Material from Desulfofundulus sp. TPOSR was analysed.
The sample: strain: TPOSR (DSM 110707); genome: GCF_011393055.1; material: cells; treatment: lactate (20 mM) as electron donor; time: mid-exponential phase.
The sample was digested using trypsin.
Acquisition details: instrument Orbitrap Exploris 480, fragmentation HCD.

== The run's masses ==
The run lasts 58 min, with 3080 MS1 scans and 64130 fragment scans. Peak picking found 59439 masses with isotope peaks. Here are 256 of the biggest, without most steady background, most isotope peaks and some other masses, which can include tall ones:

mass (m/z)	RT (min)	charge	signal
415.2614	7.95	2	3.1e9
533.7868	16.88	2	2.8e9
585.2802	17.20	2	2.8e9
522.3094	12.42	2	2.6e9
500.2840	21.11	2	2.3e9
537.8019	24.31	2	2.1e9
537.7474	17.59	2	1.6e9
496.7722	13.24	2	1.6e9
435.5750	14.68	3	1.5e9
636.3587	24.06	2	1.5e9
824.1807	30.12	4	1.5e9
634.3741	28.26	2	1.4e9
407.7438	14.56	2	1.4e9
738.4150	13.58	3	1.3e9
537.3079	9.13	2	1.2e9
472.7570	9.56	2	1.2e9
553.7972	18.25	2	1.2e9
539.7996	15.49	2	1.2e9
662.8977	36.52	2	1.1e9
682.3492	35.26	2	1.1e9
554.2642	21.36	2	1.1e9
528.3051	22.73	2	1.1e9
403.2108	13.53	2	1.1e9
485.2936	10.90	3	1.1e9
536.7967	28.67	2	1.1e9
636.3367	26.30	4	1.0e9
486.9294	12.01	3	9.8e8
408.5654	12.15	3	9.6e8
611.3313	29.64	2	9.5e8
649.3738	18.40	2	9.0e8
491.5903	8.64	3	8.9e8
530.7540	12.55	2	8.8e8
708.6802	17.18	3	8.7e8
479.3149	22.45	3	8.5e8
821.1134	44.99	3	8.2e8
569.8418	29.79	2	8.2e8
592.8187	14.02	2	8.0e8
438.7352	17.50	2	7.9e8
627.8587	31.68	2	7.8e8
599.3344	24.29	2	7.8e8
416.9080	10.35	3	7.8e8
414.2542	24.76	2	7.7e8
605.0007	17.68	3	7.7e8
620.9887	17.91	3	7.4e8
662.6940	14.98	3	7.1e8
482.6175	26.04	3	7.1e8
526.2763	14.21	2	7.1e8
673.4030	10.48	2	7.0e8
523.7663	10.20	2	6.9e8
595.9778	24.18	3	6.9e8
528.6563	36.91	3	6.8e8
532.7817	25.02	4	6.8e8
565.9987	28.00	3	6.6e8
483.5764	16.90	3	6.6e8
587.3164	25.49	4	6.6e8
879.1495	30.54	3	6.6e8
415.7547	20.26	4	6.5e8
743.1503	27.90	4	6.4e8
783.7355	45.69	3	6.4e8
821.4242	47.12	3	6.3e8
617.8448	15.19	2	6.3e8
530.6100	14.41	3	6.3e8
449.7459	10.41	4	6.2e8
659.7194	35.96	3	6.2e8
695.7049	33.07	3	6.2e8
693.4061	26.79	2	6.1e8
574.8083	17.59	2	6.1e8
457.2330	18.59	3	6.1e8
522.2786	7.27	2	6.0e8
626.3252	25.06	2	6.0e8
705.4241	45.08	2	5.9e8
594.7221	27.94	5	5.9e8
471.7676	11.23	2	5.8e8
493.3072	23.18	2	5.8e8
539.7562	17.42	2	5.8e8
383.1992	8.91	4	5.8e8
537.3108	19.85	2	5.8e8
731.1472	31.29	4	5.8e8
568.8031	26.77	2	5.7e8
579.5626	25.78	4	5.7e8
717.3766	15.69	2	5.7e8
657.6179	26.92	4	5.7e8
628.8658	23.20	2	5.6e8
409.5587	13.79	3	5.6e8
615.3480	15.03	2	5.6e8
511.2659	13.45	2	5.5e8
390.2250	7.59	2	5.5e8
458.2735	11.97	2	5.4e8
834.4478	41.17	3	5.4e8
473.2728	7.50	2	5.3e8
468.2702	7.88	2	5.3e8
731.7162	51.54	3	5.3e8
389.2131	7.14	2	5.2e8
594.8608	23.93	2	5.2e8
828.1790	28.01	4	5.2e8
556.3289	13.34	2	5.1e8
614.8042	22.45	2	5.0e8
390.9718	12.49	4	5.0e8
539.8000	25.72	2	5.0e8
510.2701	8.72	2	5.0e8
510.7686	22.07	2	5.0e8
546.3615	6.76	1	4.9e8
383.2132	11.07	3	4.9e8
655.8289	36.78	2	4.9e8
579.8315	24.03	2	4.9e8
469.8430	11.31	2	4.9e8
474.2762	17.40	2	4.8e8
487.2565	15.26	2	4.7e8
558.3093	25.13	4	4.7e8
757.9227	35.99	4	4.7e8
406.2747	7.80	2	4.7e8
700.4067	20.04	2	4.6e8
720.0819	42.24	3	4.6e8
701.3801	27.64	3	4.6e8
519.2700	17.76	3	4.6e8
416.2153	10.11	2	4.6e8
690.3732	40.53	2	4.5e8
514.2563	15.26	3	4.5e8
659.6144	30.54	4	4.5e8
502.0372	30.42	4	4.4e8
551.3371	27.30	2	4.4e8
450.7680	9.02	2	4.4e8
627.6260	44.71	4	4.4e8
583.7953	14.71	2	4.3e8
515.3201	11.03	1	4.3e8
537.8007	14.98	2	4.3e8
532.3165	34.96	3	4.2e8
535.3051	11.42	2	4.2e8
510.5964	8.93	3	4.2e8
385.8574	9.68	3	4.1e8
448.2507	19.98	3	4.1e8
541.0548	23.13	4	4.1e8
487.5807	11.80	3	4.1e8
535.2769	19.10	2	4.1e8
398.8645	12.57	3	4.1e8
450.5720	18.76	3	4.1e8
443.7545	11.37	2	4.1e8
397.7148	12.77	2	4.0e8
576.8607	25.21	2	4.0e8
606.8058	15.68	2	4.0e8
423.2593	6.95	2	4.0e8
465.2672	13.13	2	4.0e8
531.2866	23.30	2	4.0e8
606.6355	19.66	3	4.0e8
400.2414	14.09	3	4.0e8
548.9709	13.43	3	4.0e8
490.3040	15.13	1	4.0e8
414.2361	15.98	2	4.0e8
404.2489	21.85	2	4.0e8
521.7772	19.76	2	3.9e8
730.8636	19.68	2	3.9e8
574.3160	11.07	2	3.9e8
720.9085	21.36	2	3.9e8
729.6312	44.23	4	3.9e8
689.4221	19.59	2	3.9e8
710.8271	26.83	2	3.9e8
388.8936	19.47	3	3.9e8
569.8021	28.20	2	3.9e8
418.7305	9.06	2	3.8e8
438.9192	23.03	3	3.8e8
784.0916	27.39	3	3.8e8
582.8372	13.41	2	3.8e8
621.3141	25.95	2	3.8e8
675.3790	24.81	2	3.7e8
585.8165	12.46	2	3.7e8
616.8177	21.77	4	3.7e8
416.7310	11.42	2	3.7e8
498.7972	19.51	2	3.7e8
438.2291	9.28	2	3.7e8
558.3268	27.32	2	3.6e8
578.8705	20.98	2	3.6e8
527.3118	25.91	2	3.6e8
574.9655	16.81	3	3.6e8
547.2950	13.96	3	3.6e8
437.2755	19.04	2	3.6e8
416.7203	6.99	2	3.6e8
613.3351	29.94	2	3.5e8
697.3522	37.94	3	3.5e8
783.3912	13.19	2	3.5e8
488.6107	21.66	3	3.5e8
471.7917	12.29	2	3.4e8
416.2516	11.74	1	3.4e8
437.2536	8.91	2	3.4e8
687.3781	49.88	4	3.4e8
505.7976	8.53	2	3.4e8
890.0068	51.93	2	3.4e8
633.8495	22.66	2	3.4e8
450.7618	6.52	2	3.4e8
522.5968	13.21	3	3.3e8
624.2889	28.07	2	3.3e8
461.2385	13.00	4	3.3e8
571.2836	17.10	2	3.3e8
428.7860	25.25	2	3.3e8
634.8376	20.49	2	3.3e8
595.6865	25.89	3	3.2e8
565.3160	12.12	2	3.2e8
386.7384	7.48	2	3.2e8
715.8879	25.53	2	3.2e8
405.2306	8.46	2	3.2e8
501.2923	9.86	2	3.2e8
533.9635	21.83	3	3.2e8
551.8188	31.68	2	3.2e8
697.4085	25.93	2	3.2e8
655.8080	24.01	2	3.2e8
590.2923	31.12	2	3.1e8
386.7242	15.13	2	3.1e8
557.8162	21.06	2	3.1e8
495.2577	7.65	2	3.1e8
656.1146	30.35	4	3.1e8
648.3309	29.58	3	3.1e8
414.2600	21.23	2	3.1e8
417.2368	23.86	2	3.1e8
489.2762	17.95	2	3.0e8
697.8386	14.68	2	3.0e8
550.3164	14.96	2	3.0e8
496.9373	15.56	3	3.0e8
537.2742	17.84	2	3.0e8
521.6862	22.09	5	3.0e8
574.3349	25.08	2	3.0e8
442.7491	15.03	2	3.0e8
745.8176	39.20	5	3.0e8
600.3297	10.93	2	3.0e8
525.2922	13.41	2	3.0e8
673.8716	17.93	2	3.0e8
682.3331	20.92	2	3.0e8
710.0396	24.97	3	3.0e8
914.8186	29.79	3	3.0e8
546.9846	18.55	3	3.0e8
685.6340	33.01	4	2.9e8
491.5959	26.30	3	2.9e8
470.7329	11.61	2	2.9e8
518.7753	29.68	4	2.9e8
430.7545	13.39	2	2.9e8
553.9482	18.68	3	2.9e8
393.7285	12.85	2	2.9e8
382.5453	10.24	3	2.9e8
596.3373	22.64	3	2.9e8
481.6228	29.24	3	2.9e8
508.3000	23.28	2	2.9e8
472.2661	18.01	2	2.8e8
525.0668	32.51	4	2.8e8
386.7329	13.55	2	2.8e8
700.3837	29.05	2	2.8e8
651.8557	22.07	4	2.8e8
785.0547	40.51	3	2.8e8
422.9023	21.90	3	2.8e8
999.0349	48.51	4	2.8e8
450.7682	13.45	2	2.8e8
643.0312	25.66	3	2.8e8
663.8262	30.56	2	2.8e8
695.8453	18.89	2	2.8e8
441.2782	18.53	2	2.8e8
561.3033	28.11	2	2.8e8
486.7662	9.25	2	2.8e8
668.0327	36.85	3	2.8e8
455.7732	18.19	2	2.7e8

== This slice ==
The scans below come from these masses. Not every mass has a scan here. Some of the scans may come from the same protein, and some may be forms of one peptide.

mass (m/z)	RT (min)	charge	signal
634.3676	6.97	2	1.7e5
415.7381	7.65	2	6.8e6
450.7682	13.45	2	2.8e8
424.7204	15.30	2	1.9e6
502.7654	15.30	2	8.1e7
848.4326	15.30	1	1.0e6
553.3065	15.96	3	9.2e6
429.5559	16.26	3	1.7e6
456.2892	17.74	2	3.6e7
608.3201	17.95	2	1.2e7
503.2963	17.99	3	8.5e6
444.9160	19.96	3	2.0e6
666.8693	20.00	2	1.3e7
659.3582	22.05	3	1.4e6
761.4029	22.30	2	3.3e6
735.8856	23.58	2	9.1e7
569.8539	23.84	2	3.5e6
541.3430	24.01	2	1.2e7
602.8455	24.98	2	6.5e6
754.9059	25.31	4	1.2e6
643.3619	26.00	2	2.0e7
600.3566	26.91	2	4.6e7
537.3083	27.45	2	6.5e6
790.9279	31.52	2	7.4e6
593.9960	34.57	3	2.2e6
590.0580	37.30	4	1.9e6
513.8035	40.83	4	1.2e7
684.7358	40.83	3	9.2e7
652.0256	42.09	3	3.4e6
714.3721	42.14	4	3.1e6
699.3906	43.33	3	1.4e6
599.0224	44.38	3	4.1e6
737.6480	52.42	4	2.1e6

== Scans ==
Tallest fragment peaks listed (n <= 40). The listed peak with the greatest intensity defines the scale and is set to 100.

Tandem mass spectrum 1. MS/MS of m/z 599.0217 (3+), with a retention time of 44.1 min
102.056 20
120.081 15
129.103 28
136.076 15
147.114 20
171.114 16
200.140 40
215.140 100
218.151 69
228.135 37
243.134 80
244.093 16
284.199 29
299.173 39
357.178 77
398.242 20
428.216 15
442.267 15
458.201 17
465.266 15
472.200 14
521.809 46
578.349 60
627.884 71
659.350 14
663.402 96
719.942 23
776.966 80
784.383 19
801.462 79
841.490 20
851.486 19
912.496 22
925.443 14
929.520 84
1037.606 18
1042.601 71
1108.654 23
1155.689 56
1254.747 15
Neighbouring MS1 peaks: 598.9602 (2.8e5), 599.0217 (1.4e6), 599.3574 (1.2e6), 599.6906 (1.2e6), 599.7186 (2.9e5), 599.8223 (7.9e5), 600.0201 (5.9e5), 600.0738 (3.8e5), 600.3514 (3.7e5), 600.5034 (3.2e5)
Peak labels:
  102.06 immonium E
  129.10 y1-H2O
  147.11 y1
  171.11 internal-AV
  200.14 y2-H2O
  215.14 a2
  218.15 y2
  228.14 internal-NL
  243.13 b2
  244.09 internal-EN
  284.20 internal-LAV
  299.17 internal-NLA
  357.18 b3
  398.24 internal-NLAV
  428.22 internal-ENLA
  465.27 y9++
  521.81 y10++
  578.35 y11++
  627.88 y12++
  663.40 y13++
  719.94 y14++
  776.97 y15++
  801.46 y8
  841.49 y16++
  912.50 y9-NH3
  929.52 y9
  1042.60 y10
  1155.69 y11
  1254.75 y12
Proposed sequence: LENLAVLLQGALRADAK 99%
From: ATP phosphoribosyltransferase (hisG, A0A1M6IHE6, Desulfofundulus thermosubterraneus)

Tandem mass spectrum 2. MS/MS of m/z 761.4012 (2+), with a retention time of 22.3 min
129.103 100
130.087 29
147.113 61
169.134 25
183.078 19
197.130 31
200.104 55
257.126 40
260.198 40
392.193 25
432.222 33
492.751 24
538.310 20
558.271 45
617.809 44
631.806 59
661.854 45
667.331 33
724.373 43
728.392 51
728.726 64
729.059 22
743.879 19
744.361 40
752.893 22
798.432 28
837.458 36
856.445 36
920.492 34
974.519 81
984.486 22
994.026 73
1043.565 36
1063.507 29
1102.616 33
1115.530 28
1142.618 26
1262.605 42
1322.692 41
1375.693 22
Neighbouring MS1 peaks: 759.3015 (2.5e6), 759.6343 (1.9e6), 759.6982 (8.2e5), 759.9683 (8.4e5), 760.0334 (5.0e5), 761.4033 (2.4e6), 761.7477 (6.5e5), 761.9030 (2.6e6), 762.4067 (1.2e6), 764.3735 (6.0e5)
Peak labels:
  129.10 y1-H2O
  130.09 y1-NH3
  147.11 y1
  183.08 b2-NH3
  200.10 b2
  257.13 b3
  260.20 y2
  492.75 b9++
  538.31 y4
  558.27 b10++
  631.81 b11++
  661.85 y11++
  667.33 b6-H2O
  724.37 y6
  752.89 precursor-NH3++
  798.43 b7
  837.46 y7
  974.52 y8
  984.49 b9
  1102.62 y9
  1115.53 b10
  1262.61 b11
  1322.69 y11
  1375.69 b12
Proposed sequence: AQGYKHLGEMFIK 99%
From: Copper amine oxidase-like N-terminal domain-containing protein (GFC01_14915, A0A6N7IWI9, Desulfofundulus thermobenzoicus)

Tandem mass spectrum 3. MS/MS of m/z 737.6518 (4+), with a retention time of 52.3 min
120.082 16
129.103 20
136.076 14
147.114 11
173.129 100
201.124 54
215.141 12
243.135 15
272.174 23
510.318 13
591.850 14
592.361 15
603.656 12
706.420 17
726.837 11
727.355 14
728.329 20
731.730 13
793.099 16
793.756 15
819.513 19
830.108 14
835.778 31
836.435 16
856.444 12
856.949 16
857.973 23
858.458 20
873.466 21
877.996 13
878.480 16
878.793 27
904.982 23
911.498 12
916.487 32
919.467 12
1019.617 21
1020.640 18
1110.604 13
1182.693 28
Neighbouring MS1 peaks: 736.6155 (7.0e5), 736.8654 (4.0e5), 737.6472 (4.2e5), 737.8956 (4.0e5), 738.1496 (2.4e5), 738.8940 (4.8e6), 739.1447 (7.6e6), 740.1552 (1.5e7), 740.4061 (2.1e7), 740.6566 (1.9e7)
Peak labels: none
Proposed sequence: not identified

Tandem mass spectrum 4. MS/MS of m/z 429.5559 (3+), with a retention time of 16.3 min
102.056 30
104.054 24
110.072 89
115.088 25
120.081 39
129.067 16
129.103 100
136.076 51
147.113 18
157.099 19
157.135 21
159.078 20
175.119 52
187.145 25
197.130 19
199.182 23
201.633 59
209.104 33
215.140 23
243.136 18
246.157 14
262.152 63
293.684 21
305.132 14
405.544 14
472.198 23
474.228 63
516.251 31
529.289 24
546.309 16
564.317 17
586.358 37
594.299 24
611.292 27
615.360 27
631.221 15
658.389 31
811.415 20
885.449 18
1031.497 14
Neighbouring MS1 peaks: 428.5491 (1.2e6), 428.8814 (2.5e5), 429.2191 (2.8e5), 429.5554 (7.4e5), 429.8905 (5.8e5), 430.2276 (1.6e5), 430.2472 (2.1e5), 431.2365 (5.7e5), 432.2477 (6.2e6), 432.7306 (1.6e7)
Peak labels:
  110.07 immonium H
  129.10 a2
  136.08 immonium Y
  157.10 b2
  175.12 y1
  262.15 y2
  474.23 y4
  516.25 y9++
  594.30 y11++
  611.29 y5
  811.42 y7
  1031.50 y9
Proposed sequence: VGVGYSLHPDSR 99%
From: Uncharacterized conserved protein, contains FIST_N domain (SAMN02745219_03214, A0A1M6LQC4, Desulfofundulus thermosubterraneus)

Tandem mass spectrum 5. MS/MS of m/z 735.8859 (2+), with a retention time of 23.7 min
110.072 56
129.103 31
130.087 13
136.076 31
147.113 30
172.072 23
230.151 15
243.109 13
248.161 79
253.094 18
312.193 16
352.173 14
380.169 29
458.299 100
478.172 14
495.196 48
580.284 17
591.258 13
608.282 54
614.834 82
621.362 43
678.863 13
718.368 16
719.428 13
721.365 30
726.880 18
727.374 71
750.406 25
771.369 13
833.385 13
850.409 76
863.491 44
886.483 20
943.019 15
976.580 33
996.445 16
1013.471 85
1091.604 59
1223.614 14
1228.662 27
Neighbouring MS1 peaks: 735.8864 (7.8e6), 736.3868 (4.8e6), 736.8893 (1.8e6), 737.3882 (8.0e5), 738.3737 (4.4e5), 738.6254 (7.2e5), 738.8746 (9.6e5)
Peak labels:
  110.07 immonium H
  129.10 y1-H2O
  130.09 y1-NH3
  136.08 immonium Y
  147.11 y1
  172.07 b2
  230.15 y2-H2O
  243.11 b3
  248.16 y2
  253.09 internal-HD
  312.19 internal-PLT
  352.17 a4
  380.17 b4
  458.30 y4
  478.17 b5-NH3
  495.20 b5
  580.28 a6
  591.26 b6-NH3
  608.28 b6
  614.83 y10++
  621.36 y5
  678.86 y12++
  721.37 b7
  726.88 precursor-H2O++
  727.37 precursor-NH3++
  750.41 y6
  833.39 b8-NH3
  850.41 b8
  863.49 y7
  976.58 y8
  996.45 b9-NH3
  1013.47 b9
  1091.60 y9
  1223.61 b11
  1228.66 y10
Proposed sequence: NGAHDIIEYPLTK 99%
From: ATP phosphoribosyltransferase (hisG, A0A1M6IHE6, Desulfofundulus thermosubterraneus)

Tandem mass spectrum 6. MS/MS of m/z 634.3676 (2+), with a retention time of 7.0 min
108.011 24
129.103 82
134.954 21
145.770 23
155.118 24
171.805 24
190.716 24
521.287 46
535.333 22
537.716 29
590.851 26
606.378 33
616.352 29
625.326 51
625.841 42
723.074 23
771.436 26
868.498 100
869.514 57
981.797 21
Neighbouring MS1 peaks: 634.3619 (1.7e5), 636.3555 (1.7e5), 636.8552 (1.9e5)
Peak labels: none
Proposed sequence: no confident match

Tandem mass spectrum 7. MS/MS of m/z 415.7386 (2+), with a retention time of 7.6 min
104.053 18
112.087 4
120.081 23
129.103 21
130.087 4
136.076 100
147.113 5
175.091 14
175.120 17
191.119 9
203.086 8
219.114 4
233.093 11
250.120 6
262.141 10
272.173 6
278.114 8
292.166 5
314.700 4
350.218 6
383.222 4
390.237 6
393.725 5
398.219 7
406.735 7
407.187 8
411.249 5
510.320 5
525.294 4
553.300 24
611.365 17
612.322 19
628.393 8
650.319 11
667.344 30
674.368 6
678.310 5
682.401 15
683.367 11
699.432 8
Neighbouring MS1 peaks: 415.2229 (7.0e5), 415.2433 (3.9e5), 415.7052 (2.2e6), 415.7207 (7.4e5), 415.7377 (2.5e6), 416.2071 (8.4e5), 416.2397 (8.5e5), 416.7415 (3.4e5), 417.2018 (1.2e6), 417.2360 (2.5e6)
Peak labels:
  104.05 immonium M
  112.09 immonium R-NH3
  175.09 a2
  175.12 y1
  203.09 b2
  272.17 y2
  314.70 y5++
  350.22 y6++
  406.74 precursor-H2O++
  411.25 y3-NH3
  510.32 y4-NH3
  611.37 y5-NH3
  628.39 y5
  682.40 y6-NH3
  699.43 y6
Proposed sequence: MATVRPR 95%
From: Electron transfer flavoprotein subunit alpha (GFC01_11550, A0A6N7ITJ9, Desulfofundulus thermobenzoicus)

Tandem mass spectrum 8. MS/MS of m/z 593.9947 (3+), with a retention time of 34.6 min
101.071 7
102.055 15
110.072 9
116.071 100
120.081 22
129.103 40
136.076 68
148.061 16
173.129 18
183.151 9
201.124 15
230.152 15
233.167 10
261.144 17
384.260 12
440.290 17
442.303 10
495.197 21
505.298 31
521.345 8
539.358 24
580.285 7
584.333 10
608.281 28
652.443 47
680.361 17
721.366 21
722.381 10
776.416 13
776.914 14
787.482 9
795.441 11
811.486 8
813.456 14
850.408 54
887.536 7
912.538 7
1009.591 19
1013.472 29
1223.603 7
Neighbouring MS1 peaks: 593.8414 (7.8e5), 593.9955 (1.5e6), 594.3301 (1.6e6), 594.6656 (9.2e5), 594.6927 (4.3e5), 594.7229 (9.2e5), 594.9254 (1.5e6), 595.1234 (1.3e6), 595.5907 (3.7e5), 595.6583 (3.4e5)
Against scan 5, the neutral mass is about 309.21 Da heavier. The peaks in common include scan 5's b5, b6, b7, b8, b9 and b11.
Peak labels:
  102.06 immonium E
  110.07 immonium H
  116.07 y1
  136.08 immonium Y
  230.15 internal-TK
  384.26 y7++
  440.29 internal-PLTK
  442.30 internal-LTKV
  495.20 b5
  539.36 y5-H2O
  580.29 a6
  608.28 b6
  652.44 y6-H2O
  721.37 b7
  776.42 b14++
  776.91 b14++ iso1
  850.41 b8
  1013.47 b9
  1223.60 b11
Proposed sequence: NGAHDIIEYPLTKVIP 99%
From: ATP phosphoribosyltransferase (hisG, A0A1M6IHE6, Desulfofundulus thermosubterraneus)

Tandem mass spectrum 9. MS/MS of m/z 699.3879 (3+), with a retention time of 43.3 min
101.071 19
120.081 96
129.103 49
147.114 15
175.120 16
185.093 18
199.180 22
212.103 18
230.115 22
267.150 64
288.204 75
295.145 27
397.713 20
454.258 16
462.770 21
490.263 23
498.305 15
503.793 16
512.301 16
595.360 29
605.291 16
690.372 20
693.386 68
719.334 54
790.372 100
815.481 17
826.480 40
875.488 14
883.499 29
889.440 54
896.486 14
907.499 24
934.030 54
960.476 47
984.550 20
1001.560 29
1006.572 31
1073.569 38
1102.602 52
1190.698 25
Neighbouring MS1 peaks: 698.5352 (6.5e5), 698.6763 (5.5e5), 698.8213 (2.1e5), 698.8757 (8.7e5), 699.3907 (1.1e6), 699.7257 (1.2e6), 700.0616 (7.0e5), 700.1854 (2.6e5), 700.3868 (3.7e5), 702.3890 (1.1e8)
Peak labels:
  101.07 a1
  175.12 y1
  212.10 b2-H2O
  230.12 b2
  288.20 y2
  397.71 b7-NH3++
  454.26 b8-NH3++
  462.77 b8++
  490.26 y4
  503.79 b9-NH3++
  512.30 b9++
  595.36 b11-H2O++
  605.29 y5
  693.39 precursor-H2O+++
  719.33 y6
  790.37 y7
  826.48 y15++
  883.50 y16++
  889.44 y8
  907.50 b8-NH3
  934.03 y17++
  960.48 y9
  984.55 y18++
  1006.57 b9-NH3
  1073.57 y10
  1190.70 b11-NH3
Proposed sequence: QTTNPIRLVLAVANDSDIR 99%
From: ATP phosphoribosyltransferase (hisG, A0A1M6IHE6, Desulfofundulus thermosubterraneus)

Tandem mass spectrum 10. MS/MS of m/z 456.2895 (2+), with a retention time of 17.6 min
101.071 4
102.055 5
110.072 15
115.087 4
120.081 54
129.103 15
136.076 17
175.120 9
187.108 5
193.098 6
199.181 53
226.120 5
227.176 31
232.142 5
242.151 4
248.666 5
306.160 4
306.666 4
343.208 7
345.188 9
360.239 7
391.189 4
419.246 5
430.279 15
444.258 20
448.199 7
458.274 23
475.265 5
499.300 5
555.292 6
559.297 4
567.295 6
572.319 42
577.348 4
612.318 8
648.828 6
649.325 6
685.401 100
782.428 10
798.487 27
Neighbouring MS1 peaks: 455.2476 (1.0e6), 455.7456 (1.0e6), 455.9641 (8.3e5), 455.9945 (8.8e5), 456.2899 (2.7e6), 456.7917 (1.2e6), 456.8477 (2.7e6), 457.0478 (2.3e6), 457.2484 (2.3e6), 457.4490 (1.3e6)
Peak labels:
  101.07 immonium Q
  187.11 y2
  199.18 a2
  227.18 b2
  242.15 internal-LQ
  343.21 y3
  444.26 y4
  499.30 internal-LQTR
  555.29 y5-NH3
  572.32 y5
  685.40 y6
  798.49 y7
Proposed sequence: ILLQTRPA 99%
From: Electron transfer flavoprotein subunit alpha (GFC01_11550, A0A6N7ITJ9, Desulfofundulus thermobenzoicus)

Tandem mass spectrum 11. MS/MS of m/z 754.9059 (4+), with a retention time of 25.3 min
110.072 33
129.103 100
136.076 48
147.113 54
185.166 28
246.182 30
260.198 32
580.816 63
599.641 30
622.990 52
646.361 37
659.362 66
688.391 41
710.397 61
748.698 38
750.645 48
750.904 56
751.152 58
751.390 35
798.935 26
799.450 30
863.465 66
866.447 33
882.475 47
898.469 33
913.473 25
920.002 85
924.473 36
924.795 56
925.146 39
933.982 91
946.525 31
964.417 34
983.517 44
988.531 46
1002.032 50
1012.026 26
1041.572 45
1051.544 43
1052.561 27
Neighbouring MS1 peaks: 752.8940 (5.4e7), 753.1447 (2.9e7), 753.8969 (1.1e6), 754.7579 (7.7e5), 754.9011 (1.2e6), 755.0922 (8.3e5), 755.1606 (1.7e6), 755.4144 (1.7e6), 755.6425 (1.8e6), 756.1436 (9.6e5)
Peak labels:
  110.07 immonium H
  580.82 b10-H2O++
  646.36 b11++
  659.36 y17+++
  750.65 precursor-NH3++++
  798.94 y14++
  863.47 y15++
  913.47 b8
  920.00 y16++
  924.47 b24+++
  988.53 y17++
  1041.57 b9
  1052.56 y18++
Proposed sequence: QVGE(me)E(me)TIQKHLELIENPAVREETVAR 15%; or QVGE(me)ETIQK(me)HLELIENPAVREETVAR 10%; or QVGEE(me)TIQK(me)HLELIENPAVREETVAR 10%; or something unlisted 65%
The doubt is over which residue is modified.
From: Iron-only hydrogenase maturation protein HydG (SAMN02745219_01259, A0A1M6ENG3, Desulfofundulus thermosubterraneus), if the peptide is right

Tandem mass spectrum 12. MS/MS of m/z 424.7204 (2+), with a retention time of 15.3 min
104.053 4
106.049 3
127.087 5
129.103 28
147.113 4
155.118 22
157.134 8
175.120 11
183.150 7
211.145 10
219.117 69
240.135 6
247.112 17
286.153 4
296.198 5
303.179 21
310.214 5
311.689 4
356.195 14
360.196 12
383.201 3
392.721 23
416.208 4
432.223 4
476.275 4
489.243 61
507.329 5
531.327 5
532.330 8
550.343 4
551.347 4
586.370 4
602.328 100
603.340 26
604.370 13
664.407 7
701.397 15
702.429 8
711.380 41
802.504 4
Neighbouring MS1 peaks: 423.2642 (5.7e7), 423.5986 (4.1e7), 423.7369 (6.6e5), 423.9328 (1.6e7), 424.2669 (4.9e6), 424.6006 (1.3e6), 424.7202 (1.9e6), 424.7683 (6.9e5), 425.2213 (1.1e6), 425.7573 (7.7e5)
Peak labels:
  104.05 immonium M
  175.12 y1
  219.12 a2
  247.11 b2
  286.15 y2-NH3
  296.20 b3-CH4SO
  303.18 y2
  360.20 b3
  392.72 precursor-CH4SO++
  416.21 precursor-NH3++
  432.22 y3
  489.24 y4
  602.33 y5
  701.40 y6
Proposed sequence: M(ox)VLGEQR 99%
From: Electron transfer flavoprotein subunit alpha (GFC01_11550, A0A6N7ITJ9, Desulfofundulus thermobenzoicus)

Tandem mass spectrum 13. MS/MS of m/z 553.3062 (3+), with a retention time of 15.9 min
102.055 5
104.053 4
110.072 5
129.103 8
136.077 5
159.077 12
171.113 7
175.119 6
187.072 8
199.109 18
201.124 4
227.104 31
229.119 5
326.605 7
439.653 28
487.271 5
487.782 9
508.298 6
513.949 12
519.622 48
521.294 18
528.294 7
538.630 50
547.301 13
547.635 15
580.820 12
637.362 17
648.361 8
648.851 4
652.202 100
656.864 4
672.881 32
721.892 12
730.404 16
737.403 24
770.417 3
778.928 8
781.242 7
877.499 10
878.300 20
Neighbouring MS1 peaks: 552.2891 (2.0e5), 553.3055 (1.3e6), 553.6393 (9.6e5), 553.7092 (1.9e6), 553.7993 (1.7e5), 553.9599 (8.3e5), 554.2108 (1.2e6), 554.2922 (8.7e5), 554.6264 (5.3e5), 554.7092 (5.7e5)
Peak labels:
  104.05 immonium M
  171.11 a2
  175.12 y1
  199.11 b2
  487.27 y12+++
  519.62 y13+++
  528.29 y9++
  547.30 precursor-H2O+++
  547.64 precursor-NH3+++
  648.36 y11-NH3++
  656.86 y11++
  721.89 y12-NH3++
  730.40 y12++
  770.42 y13-NH3++
  778.93 y13++
Proposed sequence: TPFTRPQMATVRPR 90%
From: Electron transfer flavoprotein subunit alpha (GFC01_11550, A0A6N7ITJ9, Desulfofundulus thermobenzoicus)

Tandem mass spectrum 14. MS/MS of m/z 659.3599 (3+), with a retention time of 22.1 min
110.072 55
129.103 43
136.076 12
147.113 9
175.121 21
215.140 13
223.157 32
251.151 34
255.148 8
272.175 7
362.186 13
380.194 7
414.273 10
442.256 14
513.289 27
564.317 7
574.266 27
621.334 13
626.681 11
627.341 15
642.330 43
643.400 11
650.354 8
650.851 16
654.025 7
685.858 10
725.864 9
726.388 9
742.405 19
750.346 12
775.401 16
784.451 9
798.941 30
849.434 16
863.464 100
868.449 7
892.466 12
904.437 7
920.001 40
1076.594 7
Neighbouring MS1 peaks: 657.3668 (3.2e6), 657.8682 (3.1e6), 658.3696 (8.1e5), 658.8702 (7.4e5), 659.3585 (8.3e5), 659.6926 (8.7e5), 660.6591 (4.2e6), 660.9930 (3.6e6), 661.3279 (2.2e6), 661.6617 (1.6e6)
Peak labels:
  110.07 immonium H
  175.12 y1
  223.16 a2
  251.15 b2
  362.19 b3-H2O
  380.19 b3
  564.32 y10++
  621.33 y11++
  685.86 y12++
  742.41 y13++
  798.94 y14++
  849.43 b7
  863.46 y15++
  892.47 b16-H2O++
  920.00 y16++
Proposed sequence: HLELIENPAVREETVAR 99%
From: Iron-only hydrogenase maturation protein HydG (SAMN02745219_01259, A0A1M6ENG3, Desulfofundulus thermosubterraneus)

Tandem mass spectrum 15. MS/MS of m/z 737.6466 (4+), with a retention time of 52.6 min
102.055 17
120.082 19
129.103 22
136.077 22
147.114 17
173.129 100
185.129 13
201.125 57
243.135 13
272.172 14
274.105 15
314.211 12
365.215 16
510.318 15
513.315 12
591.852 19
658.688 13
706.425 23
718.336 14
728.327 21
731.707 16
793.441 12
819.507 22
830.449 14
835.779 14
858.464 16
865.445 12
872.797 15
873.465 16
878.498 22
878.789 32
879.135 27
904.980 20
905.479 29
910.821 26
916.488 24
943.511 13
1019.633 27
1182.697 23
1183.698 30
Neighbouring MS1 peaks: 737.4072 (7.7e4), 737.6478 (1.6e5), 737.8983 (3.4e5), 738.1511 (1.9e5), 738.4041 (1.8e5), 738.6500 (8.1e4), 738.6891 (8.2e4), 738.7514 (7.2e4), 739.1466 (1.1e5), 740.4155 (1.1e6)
Peak labels: none
Proposed sequence: unknown

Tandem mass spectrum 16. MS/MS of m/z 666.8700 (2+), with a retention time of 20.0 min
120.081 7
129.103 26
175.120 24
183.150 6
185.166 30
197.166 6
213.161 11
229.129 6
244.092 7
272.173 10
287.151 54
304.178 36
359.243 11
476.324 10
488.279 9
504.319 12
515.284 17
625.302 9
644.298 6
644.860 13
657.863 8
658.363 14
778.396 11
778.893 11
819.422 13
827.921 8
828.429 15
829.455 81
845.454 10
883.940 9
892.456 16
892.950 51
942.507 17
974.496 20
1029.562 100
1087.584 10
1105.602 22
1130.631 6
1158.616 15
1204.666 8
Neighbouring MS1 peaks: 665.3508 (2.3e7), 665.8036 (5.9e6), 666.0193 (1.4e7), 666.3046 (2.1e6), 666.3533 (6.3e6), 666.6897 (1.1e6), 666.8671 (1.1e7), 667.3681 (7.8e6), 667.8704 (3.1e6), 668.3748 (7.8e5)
Peak labels:
  120.08 immonium F
  175.12 y1
  229.13 y2-NH3
  287.15 b2-NH3
  304.18 b2
  359.24 y3
  488.28 y4
  515.28 y9++
  657.86 precursor-H2O++
  819.42 y7
  828.43 b7-NH3
  845.45 b7
  974.50 b8
  1029.56 y9
  1087.58 b9
  1158.62 b10
Proposed sequence: FRPLTTEEIAR 99%
From: dTTP/UTP pyrophosphatase (SAMN02745219_01496, A0A1M6FK10, Desulfofundulus thermosubterraneus)
Probably mixed in: KVYIPLASTANR (2+), giving b4 504.32, y8 829.46, y10 1105.60, y11 1204.67

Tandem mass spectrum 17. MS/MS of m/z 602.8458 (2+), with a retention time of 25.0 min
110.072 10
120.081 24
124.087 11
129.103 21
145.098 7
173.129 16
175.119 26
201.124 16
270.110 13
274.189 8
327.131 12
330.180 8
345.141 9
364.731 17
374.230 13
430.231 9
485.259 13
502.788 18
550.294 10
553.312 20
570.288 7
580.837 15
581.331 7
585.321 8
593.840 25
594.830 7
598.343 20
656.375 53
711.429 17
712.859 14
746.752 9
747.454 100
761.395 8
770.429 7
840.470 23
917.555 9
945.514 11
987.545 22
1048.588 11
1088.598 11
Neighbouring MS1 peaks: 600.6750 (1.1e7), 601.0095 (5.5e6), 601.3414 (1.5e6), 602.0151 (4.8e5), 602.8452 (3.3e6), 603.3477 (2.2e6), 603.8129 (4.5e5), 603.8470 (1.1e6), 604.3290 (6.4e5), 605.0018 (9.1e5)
Peak labels:
  120.08 immonium F
  173.13 a2
  175.12 y1
  201.12 b2
  330.18 b3-H2O
  364.73 y6++
  485.26 y4-NH3
  502.79 y8++
  553.31 y9++
  593.84 precursor-H2O++
  598.34 y5-NH3
  711.43 y6-NH3
  840.47 y7-NH3
  987.55 y8-NH3
  1088.60 y9-NH3
Proposed sequence: VTFELLNRGR 90%
From: Electron transfer flavoprotein subunit alpha (GFC01_11550, A0A6N7ITJ9, Desulfofundulus thermobenzoicus)

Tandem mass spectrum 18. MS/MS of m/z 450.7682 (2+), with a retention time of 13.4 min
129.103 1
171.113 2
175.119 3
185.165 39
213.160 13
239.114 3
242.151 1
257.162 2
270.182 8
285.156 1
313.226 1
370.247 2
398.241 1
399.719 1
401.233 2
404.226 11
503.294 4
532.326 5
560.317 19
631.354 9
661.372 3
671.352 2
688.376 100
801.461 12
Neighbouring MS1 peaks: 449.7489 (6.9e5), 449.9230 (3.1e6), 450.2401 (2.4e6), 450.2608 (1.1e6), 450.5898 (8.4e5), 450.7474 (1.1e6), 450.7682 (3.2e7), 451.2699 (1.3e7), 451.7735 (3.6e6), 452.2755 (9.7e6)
Peak labels:
  171.11 internal-LG
  185.17 a2
  213.16 b2
  242.15 internal-LGA
  270.18 b3
  285.16 internal-GAGV
  370.25 a5
  398.24 b5
  401.23 y9++
  404.23 y4
  503.29 y5
  560.32 y6
  631.35 y7
  671.35 y8-NH3
  688.38 y8
  801.46 y9
Proposed sequence: VLGAGVGASR(me) 60%; or something unlisted 40%
From: Electron transfer flavoprotein subunit alpha (GFC01_11550, A0A6N7ITJ9, Desulfofundulus thermobenzoicus), if the peptide is right

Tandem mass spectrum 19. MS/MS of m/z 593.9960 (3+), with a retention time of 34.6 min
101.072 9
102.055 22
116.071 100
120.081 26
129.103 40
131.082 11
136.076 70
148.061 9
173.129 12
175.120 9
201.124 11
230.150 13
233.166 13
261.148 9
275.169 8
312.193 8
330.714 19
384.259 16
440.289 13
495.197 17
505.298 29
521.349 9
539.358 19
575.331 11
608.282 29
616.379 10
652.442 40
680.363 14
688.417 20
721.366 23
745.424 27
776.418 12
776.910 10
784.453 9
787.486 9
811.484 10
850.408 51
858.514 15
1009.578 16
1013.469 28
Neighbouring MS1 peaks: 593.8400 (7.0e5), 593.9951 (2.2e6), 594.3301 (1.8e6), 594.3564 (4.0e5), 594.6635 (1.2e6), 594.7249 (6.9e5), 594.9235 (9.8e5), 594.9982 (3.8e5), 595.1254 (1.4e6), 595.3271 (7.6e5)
The same precursor as scan 8 and at about the same time. Shared peaks include that scan's b5, b6, b7, b8, b9, b14++, y1 and y7++.
Peak labels:
  102.06 immonium E
  116.07 y1
  136.08 immonium Y
  230.15 internal-TK
  312.19 internal-PLT
  384.26 y7++
  440.29 internal-PLTK
  495.20 b5
  539.36 y5-H2O
  608.28 b6
  652.44 y6-H2O
  721.37 b7
  776.42 b14++
  850.41 b8
  1013.47 b9
Proposed sequence: NGAHDIIEYPLTKVIP 90%
From: ATP phosphoribosyltransferase (hisG, A0A1M6IHE6, Desulfofundulus thermosubterraneus)

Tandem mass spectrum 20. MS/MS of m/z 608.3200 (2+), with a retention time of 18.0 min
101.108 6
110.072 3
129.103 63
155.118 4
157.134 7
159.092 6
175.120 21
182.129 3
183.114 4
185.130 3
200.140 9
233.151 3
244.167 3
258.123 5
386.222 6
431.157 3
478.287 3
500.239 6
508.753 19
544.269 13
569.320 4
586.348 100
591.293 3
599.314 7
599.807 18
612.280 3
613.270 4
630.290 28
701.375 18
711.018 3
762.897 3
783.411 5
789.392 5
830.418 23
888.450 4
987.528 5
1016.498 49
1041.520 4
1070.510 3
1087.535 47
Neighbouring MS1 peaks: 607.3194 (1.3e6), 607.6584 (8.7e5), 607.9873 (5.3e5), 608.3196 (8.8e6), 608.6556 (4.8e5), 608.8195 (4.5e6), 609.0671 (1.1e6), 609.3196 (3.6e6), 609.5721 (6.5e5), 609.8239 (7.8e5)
Peak labels: none
Proposed sequence: not identified

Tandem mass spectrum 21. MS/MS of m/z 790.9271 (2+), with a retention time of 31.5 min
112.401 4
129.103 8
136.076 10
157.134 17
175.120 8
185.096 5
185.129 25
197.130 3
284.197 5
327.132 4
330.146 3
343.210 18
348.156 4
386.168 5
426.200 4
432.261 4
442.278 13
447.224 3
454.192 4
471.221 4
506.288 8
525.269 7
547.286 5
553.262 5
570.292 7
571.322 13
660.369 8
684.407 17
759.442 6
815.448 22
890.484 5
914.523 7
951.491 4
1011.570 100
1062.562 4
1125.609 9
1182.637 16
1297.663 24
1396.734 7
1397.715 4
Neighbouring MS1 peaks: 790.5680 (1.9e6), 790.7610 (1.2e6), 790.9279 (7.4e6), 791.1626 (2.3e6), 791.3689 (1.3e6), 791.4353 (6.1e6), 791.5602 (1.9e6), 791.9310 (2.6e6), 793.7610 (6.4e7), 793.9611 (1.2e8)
Peak labels:
  157.13 a2
  175.12 y1
  185.13 b2
  197.13 internal-PV
  284.20 b3
  343.21 y3
  386.17 internal-VDGN
  442.28 y4
  506.29 y9++
  553.26 b6-NH3
  570.29 b6
  571.32 y5
  684.41 y6
  815.45 y7
  914.52 y8
  1011.57 y9
  1125.61 y10
  1182.64 y11
  1297.66 y12
  1396.73 y13
Proposed sequence: ALVDGNPVMLEVPAR 99%
From: Copper amine oxidase-like N-terminal domain-containing protein (GFC01_14915, A0A6N7IWI9, Desulfofundulus thermobenzoicus)

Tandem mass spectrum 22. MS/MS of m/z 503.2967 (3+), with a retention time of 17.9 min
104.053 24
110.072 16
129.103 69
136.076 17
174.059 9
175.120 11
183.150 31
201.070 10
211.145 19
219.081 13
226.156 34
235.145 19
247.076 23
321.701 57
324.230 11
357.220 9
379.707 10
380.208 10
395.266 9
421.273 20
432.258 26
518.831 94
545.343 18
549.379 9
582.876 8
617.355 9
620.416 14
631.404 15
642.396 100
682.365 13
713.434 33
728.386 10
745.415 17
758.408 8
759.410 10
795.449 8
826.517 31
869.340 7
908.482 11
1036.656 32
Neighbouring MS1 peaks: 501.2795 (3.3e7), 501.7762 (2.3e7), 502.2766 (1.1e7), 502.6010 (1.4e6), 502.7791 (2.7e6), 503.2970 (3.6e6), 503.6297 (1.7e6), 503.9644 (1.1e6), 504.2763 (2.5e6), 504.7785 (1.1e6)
Peak labels:
  104.05 immonium M
  175.12 y1
  183.15 internal-PI-CO
  211.15 internal-PI
  219.08 a2
  226.16 internal-PK
  247.08 b2
  321.70 y5++
  324.23 internal-PIL
  357.22 y6++
  395.27 internal-PILA
  421.27 y11+++
  432.26 y3
  518.83 y9++
  545.34 y4
  549.38 internal-PKPIL
  582.88 y10++
  620.42 internal-PKPILA
  631.40 y11++
  642.40 y5
  682.37 b6
  713.43 y6
  795.45 b7
  826.52 y7
  1036.66 y9
Proposed sequence: MDPKPILAPIKER 99%
From: Flagellar M-ring protein (SAMN02745219_01587, A0A1M6FXM6, Desulfofundulus thermosubterraneus)

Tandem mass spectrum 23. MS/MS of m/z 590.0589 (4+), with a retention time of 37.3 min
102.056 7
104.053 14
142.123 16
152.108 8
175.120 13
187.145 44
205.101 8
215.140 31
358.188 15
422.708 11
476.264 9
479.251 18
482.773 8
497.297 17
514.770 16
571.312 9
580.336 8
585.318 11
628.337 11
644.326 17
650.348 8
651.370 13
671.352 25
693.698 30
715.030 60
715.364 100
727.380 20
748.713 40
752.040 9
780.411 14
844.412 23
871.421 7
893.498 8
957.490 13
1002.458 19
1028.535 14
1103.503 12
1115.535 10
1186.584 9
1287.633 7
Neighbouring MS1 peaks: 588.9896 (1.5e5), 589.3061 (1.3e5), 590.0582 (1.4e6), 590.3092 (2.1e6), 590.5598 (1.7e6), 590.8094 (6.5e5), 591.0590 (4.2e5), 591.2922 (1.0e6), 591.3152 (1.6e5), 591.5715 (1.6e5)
Peak labels:
  102.06 immonium E
  104.05 immonium M
  152.11 y2++
  175.12 y1
  187.15 a2
  215.14 b2
  358.19 y6++
  422.71 y7++
  479.25 y8++
  497.30 y4
  514.77 y9++
  571.31 y10++
  585.32 y15+++
  628.34 y5
  671.35 y17+++
  715.03 y18+++
  715.36 y6
  748.71 y19+++
  844.41 y7
  957.49 y8
  1028.54 y9
Proposed sequence: LTMEEIRDEVIALESMGHKR 99%
From: Iron-only hydrogenase maturation protein HydG (SAMN02745219_01259, A0A1M6ENG3, Desulfofundulus thermosubterraneus)

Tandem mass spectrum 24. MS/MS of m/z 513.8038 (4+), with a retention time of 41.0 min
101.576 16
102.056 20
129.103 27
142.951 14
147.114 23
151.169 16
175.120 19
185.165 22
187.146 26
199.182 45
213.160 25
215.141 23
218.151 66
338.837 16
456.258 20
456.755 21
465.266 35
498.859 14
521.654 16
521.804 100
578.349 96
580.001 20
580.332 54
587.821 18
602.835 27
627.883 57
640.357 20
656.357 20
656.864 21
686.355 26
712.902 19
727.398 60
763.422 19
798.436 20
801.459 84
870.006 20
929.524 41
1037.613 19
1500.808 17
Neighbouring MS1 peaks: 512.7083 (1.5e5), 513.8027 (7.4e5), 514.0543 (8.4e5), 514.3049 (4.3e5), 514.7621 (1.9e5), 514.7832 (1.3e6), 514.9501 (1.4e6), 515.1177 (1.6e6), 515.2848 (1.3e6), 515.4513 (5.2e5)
Compared with scan 1, the neutral mass is about 257.14 Da heavier. Shared peaks include that scan's y1, y2, y8, y9, y9++, y10++, y11++ and y12++.
Peak labels:
  102.06 a1
  129.10 y1-H2O
  147.11 y1
  185.17 internal-VL-CO
  213.16 internal-VL
  218.15 y2
  456.26 y9-H2O++
  456.76 y9-NH3++
  465.27 y9++
  521.80 y10++
  578.35 y11++
  627.88 y12++
  727.40 b6
  798.44 b7
  801.46 y8
  929.52 y9
Proposed sequence: EKLENLAVLLQGALRADAK 90%
From: ATP phosphoribosyltransferase (hisG, A0A1M6IHE6, Desulfofundulus thermosubterraneus)

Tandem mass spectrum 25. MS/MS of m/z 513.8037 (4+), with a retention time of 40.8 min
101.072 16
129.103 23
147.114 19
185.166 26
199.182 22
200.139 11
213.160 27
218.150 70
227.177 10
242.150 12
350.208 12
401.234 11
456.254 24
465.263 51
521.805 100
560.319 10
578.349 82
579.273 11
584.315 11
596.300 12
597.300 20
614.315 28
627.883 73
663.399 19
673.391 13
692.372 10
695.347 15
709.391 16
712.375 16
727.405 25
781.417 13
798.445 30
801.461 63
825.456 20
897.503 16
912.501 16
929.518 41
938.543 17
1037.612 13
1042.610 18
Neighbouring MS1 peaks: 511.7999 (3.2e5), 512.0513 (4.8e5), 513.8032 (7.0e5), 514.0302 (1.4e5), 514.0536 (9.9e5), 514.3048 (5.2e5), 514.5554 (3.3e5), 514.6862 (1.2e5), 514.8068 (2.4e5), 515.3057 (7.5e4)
Same precursor as scan 24 and at about the same time. Shared peaks include that scan's y1, y2, y8, y9, y9++, y10++, y11++ and y12++.
Peak labels:
  101.07 immonium Q
  129.10 y1-H2O
  147.11 y1
  185.17 internal-VL-CO
  199.18 internal-LL-CO
  200.14 y2-H2O
  213.16 internal-VL
  218.15 y2
  227.18 internal-LL
  242.15 internal-LQ
  401.23 y8++
  456.25 y9-H2O++
  465.26 y9++
  521.81 y10++
  560.32 y5
  578.35 y11++
  596.30 b5-H2O
  614.32 b5
  627.88 y12++
  663.40 y13++
  673.39 y6
  709.39 b6-H2O
  727.41 b6
  781.42 b7-NH3
  798.45 b7
  801.46 y8
  897.50 b8
  912.50 y9-NH3
  929.52 y9
  1042.61 y10
Proposed sequence: EKLENLAVLLQGALRADAK 99%
From: ATP phosphoribosyltransferase (hisG, A0A1M6IHE6, Desulfofundulus thermosubterraneus)

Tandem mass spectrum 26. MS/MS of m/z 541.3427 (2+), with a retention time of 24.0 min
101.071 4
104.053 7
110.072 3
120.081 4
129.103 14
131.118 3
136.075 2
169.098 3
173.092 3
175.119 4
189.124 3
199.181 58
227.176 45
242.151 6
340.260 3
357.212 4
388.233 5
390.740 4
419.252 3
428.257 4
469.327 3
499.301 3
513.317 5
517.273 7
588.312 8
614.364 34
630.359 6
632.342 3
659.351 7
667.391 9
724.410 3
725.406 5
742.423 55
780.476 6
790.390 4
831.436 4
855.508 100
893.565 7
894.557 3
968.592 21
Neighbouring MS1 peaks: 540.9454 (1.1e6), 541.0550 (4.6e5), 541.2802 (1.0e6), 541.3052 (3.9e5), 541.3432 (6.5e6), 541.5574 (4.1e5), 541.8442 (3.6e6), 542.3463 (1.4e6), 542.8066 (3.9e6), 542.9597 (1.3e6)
Relative to scan 10, this peptide measures about 170.11 Da heavier. The peaks in common include that scan's b2. Moved by the same mass: that scan's y2 to 357.21 (y4 here), y3 to 513.32 (y5 here), y4 to 614.36 (y6 here), y5 to 742.42 (y7 here), y6 to 855.51 (y8 here).
Peak labels:
  101.07 immonium Q
  169.10 internal-PA
  189.12 y2
  199.18 a2
  227.18 b2
  242.15 y3-H2O
  340.26 b3
  357.21 y4
  419.25 y8-H2O++
  428.26 y8++
  499.30 internal-LQTR
  513.32 y5
  614.36 y6
  724.41 y7-H2O
  742.42 y7
  855.51 y8
  893.57 b8
  968.59 y9
Proposed sequence: ILLQTRPAIG 99%
From: Electron transfer flavoprotein subunit alpha (GFC01_11550, A0A6N7ITJ9, Desulfofundulus thermobenzoicus)

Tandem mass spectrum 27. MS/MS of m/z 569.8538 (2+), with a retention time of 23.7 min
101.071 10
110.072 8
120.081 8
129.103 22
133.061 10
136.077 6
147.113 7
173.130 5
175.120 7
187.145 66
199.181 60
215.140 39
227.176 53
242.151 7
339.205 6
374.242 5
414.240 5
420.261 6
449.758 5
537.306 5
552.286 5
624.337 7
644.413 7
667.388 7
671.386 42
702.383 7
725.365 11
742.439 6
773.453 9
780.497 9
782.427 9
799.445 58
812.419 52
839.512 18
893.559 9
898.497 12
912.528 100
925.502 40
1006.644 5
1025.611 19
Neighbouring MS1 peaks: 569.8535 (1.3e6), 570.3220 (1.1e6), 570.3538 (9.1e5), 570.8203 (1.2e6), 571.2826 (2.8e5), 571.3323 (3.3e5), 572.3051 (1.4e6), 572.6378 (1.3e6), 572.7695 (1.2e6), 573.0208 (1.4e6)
Against scan 26, this peptide measures about 57.02 Da heavier. Recurring here: that scan's b2 and b8. Moved by the same mass: scan 26's y4 to 414.24 (y5 here), y6 to 671.39 (y7 here), y7 to 799.45 (y8 here), y8 to 912.53 (y9 here), y9 to 1025.61 (y10 here).
Peak labels:
  101.07 immonium Q
  133.06 y2
  199.18 a2
  227.18 b2
  242.15 internal-LQ
  339.21 internal-PAIG
  414.24 y5
  671.39 y7
  799.45 y8
  893.56 b8
  912.53 y9
  1006.64 b9
  1025.61 y10
Proposed sequence: ILLQTRPAIGG 99%
From: Electron transfer flavoprotein subunit alpha (GFC01_11550, A0A6N7ITJ9, Desulfofundulus thermobenzoicus)

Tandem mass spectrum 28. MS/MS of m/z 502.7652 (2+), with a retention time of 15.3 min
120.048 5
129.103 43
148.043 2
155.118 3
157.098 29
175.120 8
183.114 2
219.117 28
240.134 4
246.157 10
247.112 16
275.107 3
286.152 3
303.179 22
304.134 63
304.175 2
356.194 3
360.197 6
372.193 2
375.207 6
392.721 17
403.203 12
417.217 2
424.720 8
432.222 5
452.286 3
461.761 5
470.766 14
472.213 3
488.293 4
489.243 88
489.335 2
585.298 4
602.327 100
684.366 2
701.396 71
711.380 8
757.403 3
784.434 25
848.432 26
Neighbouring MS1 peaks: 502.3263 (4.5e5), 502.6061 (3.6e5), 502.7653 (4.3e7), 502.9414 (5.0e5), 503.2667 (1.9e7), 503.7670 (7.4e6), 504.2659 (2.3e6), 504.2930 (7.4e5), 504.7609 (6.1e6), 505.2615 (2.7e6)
Against scan 12, this peptide measures about 156.09 Da heavier. The two peak together, so the shorter may have broken off the longer in the ion source. Recurring here: scan 12's y1, y2, y3, y4, y5 and y6. Shifted by that mass: that scan's b2 to 403.20 (b4 here).
Peak labels:
  129.10 a2
  157.10 b2
  175.12 y1
  219.12 internal-VM(ox)-CO
  240.13 b3-CH4SO
  247.11 internal-VM(ox)
  286.15 y2-NH3
  303.18 y2
  304.13 b3
  360.20 internal-M(ox)VL
  375.21 a4
  392.72 y7-CH4SO++
  403.20 b4
  417.22 internal-M(ox)VLG
  424.72 y7++
  432.22 y3
  452.29 b5-CH4SO
  470.77 precursor-CH4SO++
  472.21 y4-NH3
  489.24 y4
  585.30 y5-NH3
  602.33 y5
  684.37 y6-NH3
  701.40 y6
  784.43 y7-CH4SO
  848.43 y7
Proposed sequence: GVM(ox)VLGEQR 99%
From: Electron transfer flavoprotein subunit alpha (GFC01_11550, A0A6N7ITJ9, Desulfofundulus thermobenzoicus)

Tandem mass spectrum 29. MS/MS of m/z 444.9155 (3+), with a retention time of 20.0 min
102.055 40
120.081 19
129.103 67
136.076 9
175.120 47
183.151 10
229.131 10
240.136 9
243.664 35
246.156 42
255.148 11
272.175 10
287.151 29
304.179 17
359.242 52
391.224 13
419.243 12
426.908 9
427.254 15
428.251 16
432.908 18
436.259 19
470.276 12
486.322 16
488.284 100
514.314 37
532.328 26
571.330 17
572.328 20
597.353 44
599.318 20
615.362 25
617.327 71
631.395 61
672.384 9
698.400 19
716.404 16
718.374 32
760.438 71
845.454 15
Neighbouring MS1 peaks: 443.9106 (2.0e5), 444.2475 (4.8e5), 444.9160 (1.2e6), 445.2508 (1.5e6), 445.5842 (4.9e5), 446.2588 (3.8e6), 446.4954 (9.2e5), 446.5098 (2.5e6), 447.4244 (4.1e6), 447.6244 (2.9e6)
Same neutral mass as scan 16, in a different charge state and at about the same time. Recurring here: scan 16's b2, b7, y1, y3 and y4.
Peak labels:
  102.06 immonium E
  120.08 immonium F
  175.12 y1
  229.13 y2-NH3
  246.16 y2
  287.15 b2-NH3
  304.18 b2
  359.24 y3
  470.28 y4-H2O
  486.32 a4
  488.28 y4
  514.31 b4
  597.35 b5-H2O
  599.32 y5-H2O
  615.36 b5
  617.33 y5
  698.40 b6-H2O
  716.40 b6
  718.37 y6
  845.45 b7
Proposed sequence: FRPLTTEEIAR 99%
From: dTTP/UTP pyrophosphatase (SAMN02745219_01496, A0A1M6FK10, Desulfofundulus thermosubterraneus)

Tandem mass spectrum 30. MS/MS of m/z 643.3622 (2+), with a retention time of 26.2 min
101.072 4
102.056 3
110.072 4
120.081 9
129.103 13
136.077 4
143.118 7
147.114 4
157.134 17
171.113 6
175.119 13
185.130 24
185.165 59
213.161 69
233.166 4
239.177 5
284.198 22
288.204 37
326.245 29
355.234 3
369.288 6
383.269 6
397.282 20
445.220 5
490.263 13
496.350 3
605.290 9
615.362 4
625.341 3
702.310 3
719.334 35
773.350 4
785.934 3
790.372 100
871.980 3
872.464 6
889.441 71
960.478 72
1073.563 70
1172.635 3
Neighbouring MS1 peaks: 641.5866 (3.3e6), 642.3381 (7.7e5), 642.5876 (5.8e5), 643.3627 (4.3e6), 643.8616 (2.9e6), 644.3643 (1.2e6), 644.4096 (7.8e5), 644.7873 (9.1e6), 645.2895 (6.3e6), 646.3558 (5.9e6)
Compared with scan 9, the neutral mass is about 810.43 Da lighter. Recurring here: scan 9's y2, y4, y5, y6, y7, y8, y9 and y10.
Peak labels:
  143.12 internal-AV-CO
  157.13 internal-LA-CO
  171.11 internal-AV
  175.12 y1
  185.13 internal-LA
  185.17 a2
  213.16 b2
  284.20 internal-VLA
  288.20 y2
  326.25 b3
  355.23 internal-LAVA
  369.29 a4
  383.27 internal-VLAV
  397.28 b4
  445.22 y8++
  490.26 y4
  496.35 b5
  605.29 y5
  702.31 y6-NH3
  719.33 y6
  773.35 y7-NH3
  790.37 y7
  889.44 y8
  960.48 y9
  1073.56 y10
  1172.64 y11
Proposed sequence: LVLAVANDSDIR 99%
From: ATP phosphoribosyltransferase (hisG, A0A1M6IHE6, Desulfofundulus thermosubterraneus)

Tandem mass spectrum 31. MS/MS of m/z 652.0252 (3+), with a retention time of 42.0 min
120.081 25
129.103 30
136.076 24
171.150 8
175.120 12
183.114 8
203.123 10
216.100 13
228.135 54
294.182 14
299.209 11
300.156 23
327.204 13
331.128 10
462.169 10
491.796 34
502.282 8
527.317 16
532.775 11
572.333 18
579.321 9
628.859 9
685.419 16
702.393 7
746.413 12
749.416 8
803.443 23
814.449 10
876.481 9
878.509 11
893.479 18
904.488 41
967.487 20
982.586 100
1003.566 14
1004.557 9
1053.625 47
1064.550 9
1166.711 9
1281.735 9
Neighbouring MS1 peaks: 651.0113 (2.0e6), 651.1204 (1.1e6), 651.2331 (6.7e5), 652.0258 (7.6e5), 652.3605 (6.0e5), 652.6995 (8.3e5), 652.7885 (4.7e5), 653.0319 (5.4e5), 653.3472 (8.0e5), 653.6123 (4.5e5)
Peak labels:
  120.08 immonium F
  175.12 y1
  216.10 internal-NT
  228.14 b3
  299.21 a4
  300.16 internal-DIA
  327.20 b4
  331.13 internal-NTD
  462.17 internal-MNTD
  491.80 y8++
  527.32 y9++
  572.33 y4
  685.42 y5
  982.59 y8
  1053.63 y9
  1166.71 y10
  1281.74 y11
Proposed sequence: AGVVMNTDIAPTVLHFLR 99%
From: Type I phosphodiesterase / nucleotide pyrophosphatase (SAMN02745219_02527, A0A1M6J6Q6, Desulfofundulus thermosubterraneus)

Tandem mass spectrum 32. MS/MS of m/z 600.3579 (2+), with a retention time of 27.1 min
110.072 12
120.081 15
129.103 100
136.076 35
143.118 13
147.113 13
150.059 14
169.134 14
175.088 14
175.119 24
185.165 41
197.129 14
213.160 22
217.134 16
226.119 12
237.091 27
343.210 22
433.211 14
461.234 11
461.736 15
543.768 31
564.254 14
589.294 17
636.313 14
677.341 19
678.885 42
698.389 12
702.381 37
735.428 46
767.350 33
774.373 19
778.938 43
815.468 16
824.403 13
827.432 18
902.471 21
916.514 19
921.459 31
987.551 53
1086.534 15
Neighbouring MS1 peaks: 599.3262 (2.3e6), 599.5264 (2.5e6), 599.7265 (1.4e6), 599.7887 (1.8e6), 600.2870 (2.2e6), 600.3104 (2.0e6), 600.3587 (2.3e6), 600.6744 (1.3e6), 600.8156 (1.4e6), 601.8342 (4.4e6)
Peak labels:
  175.12 y1
  185.17 a2
  213.16 b2
  589.29 y5
  702.38 y6
  815.47 y7
  916.51 y8
  987.55 y9
Proposed sequence: VIATILESTPR 99%
From: ATP phosphoribosyltransferase (hisG, A0A1M6IHE6, Desulfofundulus thermosubterraneus)

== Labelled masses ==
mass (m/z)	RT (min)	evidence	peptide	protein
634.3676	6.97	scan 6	unknown	-
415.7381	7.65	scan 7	MATVRPR	Electron transfer flavoprotein subunit alpha (A0A6N7ITJ9)
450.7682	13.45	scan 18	VLGAGVGASR(me) (uncertain)	Electron transfer flavoprotein subunit alpha (A0A6N7ITJ9), if the peptide is right
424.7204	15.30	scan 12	M(ox)VLGEQR	Electron transfer flavoprotein subunit alpha (A0A6N7ITJ9)
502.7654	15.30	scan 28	GVM(ox)VLGEQR	Electron transfer flavoprotein subunit alpha (A0A6N7ITJ9)
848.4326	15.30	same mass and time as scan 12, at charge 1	M(ox)VLGEQR	Electron transfer flavoprotein subunit alpha (A0A6N7ITJ9)
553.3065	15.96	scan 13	TPFTRPQMATVRPR	Electron transfer flavoprotein subunit alpha (A0A6N7ITJ9)
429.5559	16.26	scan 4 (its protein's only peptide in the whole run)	VGVGYSLHPDSR	Uncharacterized conserved protein, contains FIST_N domain (A0A1M6LQC4) (rests on one peptide)
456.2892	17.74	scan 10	ILLQTRPA	Electron transfer flavoprotein subunit alpha (A0A6N7ITJ9)
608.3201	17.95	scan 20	unknown	-
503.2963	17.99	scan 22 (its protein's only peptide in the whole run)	MDPKPILAPIKER	Flagellar M-ring protein (A0A1M6FXM6) (rests on one peptide)
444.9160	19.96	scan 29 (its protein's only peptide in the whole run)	FRPLTTEEIAR	dTTP/UTP pyrophosphatase (A0A1M6FK10) (rests on one peptide)
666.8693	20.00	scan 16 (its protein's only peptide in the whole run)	FRPLTTEEIAR	dTTP/UTP pyrophosphatase (A0A1M6FK10) (rests on one peptide)
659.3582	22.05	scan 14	HLELIENPAVREETVAR	Iron-only hydrogenase maturation protein HydG (A0A1M6ENG3)
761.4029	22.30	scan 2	AQGYKHLGEMFIK	Copper amine oxidase-like N-terminal domain-containing protein (A0A6N7IWI9)
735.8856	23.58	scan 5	NGAHDIIEYPLTK	hisG
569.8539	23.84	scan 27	ILLQTRPAIGG	Electron transfer flavoprotein subunit alpha (A0A6N7ITJ9)
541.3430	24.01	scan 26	ILLQTRPAIG	Electron transfer flavoprotein subunit alpha (A0A6N7ITJ9)
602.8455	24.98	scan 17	VTFELLNRGR	Electron transfer flavoprotein subunit alpha (A0A6N7ITJ9)
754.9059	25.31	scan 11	QVGE(me)E(me)TIQKHLELIENPAVREETVAR (only a guess)	Iron-only hydrogenase maturation protein HydG (A0A1M6ENG3), if the peptide is right
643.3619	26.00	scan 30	LVLAVANDSDIR	hisG
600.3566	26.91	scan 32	VIATILESTPR	hisG
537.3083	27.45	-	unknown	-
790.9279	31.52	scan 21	ALVDGNPVMLEVPAR	Copper amine oxidase-like N-terminal domain-containing protein (A0A6N7IWI9)
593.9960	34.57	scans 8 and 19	NGAHDIIEYPLTKVIP	hisG
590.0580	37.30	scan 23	LTMEEIRDEVIALESMGHKR	Iron-only hydrogenase maturation protein HydG (A0A1M6ENG3)
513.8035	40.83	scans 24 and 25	EKLENLAVLLQGALRADAK	hisG
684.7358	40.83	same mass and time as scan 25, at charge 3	EKLENLAVLLQGALRADAK	hisG
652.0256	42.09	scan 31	AGVVMNTDIAPTVLHFLR	Type I phosphodiesterase / nucleotide pyrophosphatase (A0A1M6J6Q6)
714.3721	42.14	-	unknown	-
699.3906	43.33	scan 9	QTTNPIRLVLAVANDSDIR	hisG
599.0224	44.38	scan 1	LENLAVLLQGALRADAK	hisG
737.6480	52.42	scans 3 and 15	unknown	-

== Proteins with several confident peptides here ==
- Scans 1, 5, 8, 9, 19, 24, 25, 30 and 32: 7 peptides of ATP phosphoribosyltransferase (hisG, A0A1M6IHE6, Desulfofundulus thermosubterraneus). These scans cover residues 90-108, 174-184, 199-217 and 274-289 of its 289 residues.
- Scans 2 and 21: 2 peptides of Copper amine oxidase-like N-terminal domain-containing protein (GFC01_14915, A0A6N7IWI9, Desulfofundulus thermobenzoicus). These scans cover residues 160-172 and 274-288 of its 321 residues.
- Scans 7, 10, 12, 13, 17, 26, 27 and 28: 8 peptides of Electron transfer flavoprotein subunit alpha (GFC01_11550, A0A6N7ITJ9, Desulfofundulus thermobenzoicus). These scans cover residues 11-19, 26-35, 138-148 and 156-169 of its 337 residues. Scan 18 may belong here too.
- Scans 14 and 23: 2 peptides of Iron-only hydrogenase maturation protein HydG (SAMN02745219_01259, A0A1M6ENG3, Desulfofundulus thermosubterraneus). These scans cover residues 111-130 and 441-457 of its 470 residues. Scan 11 may belong here too.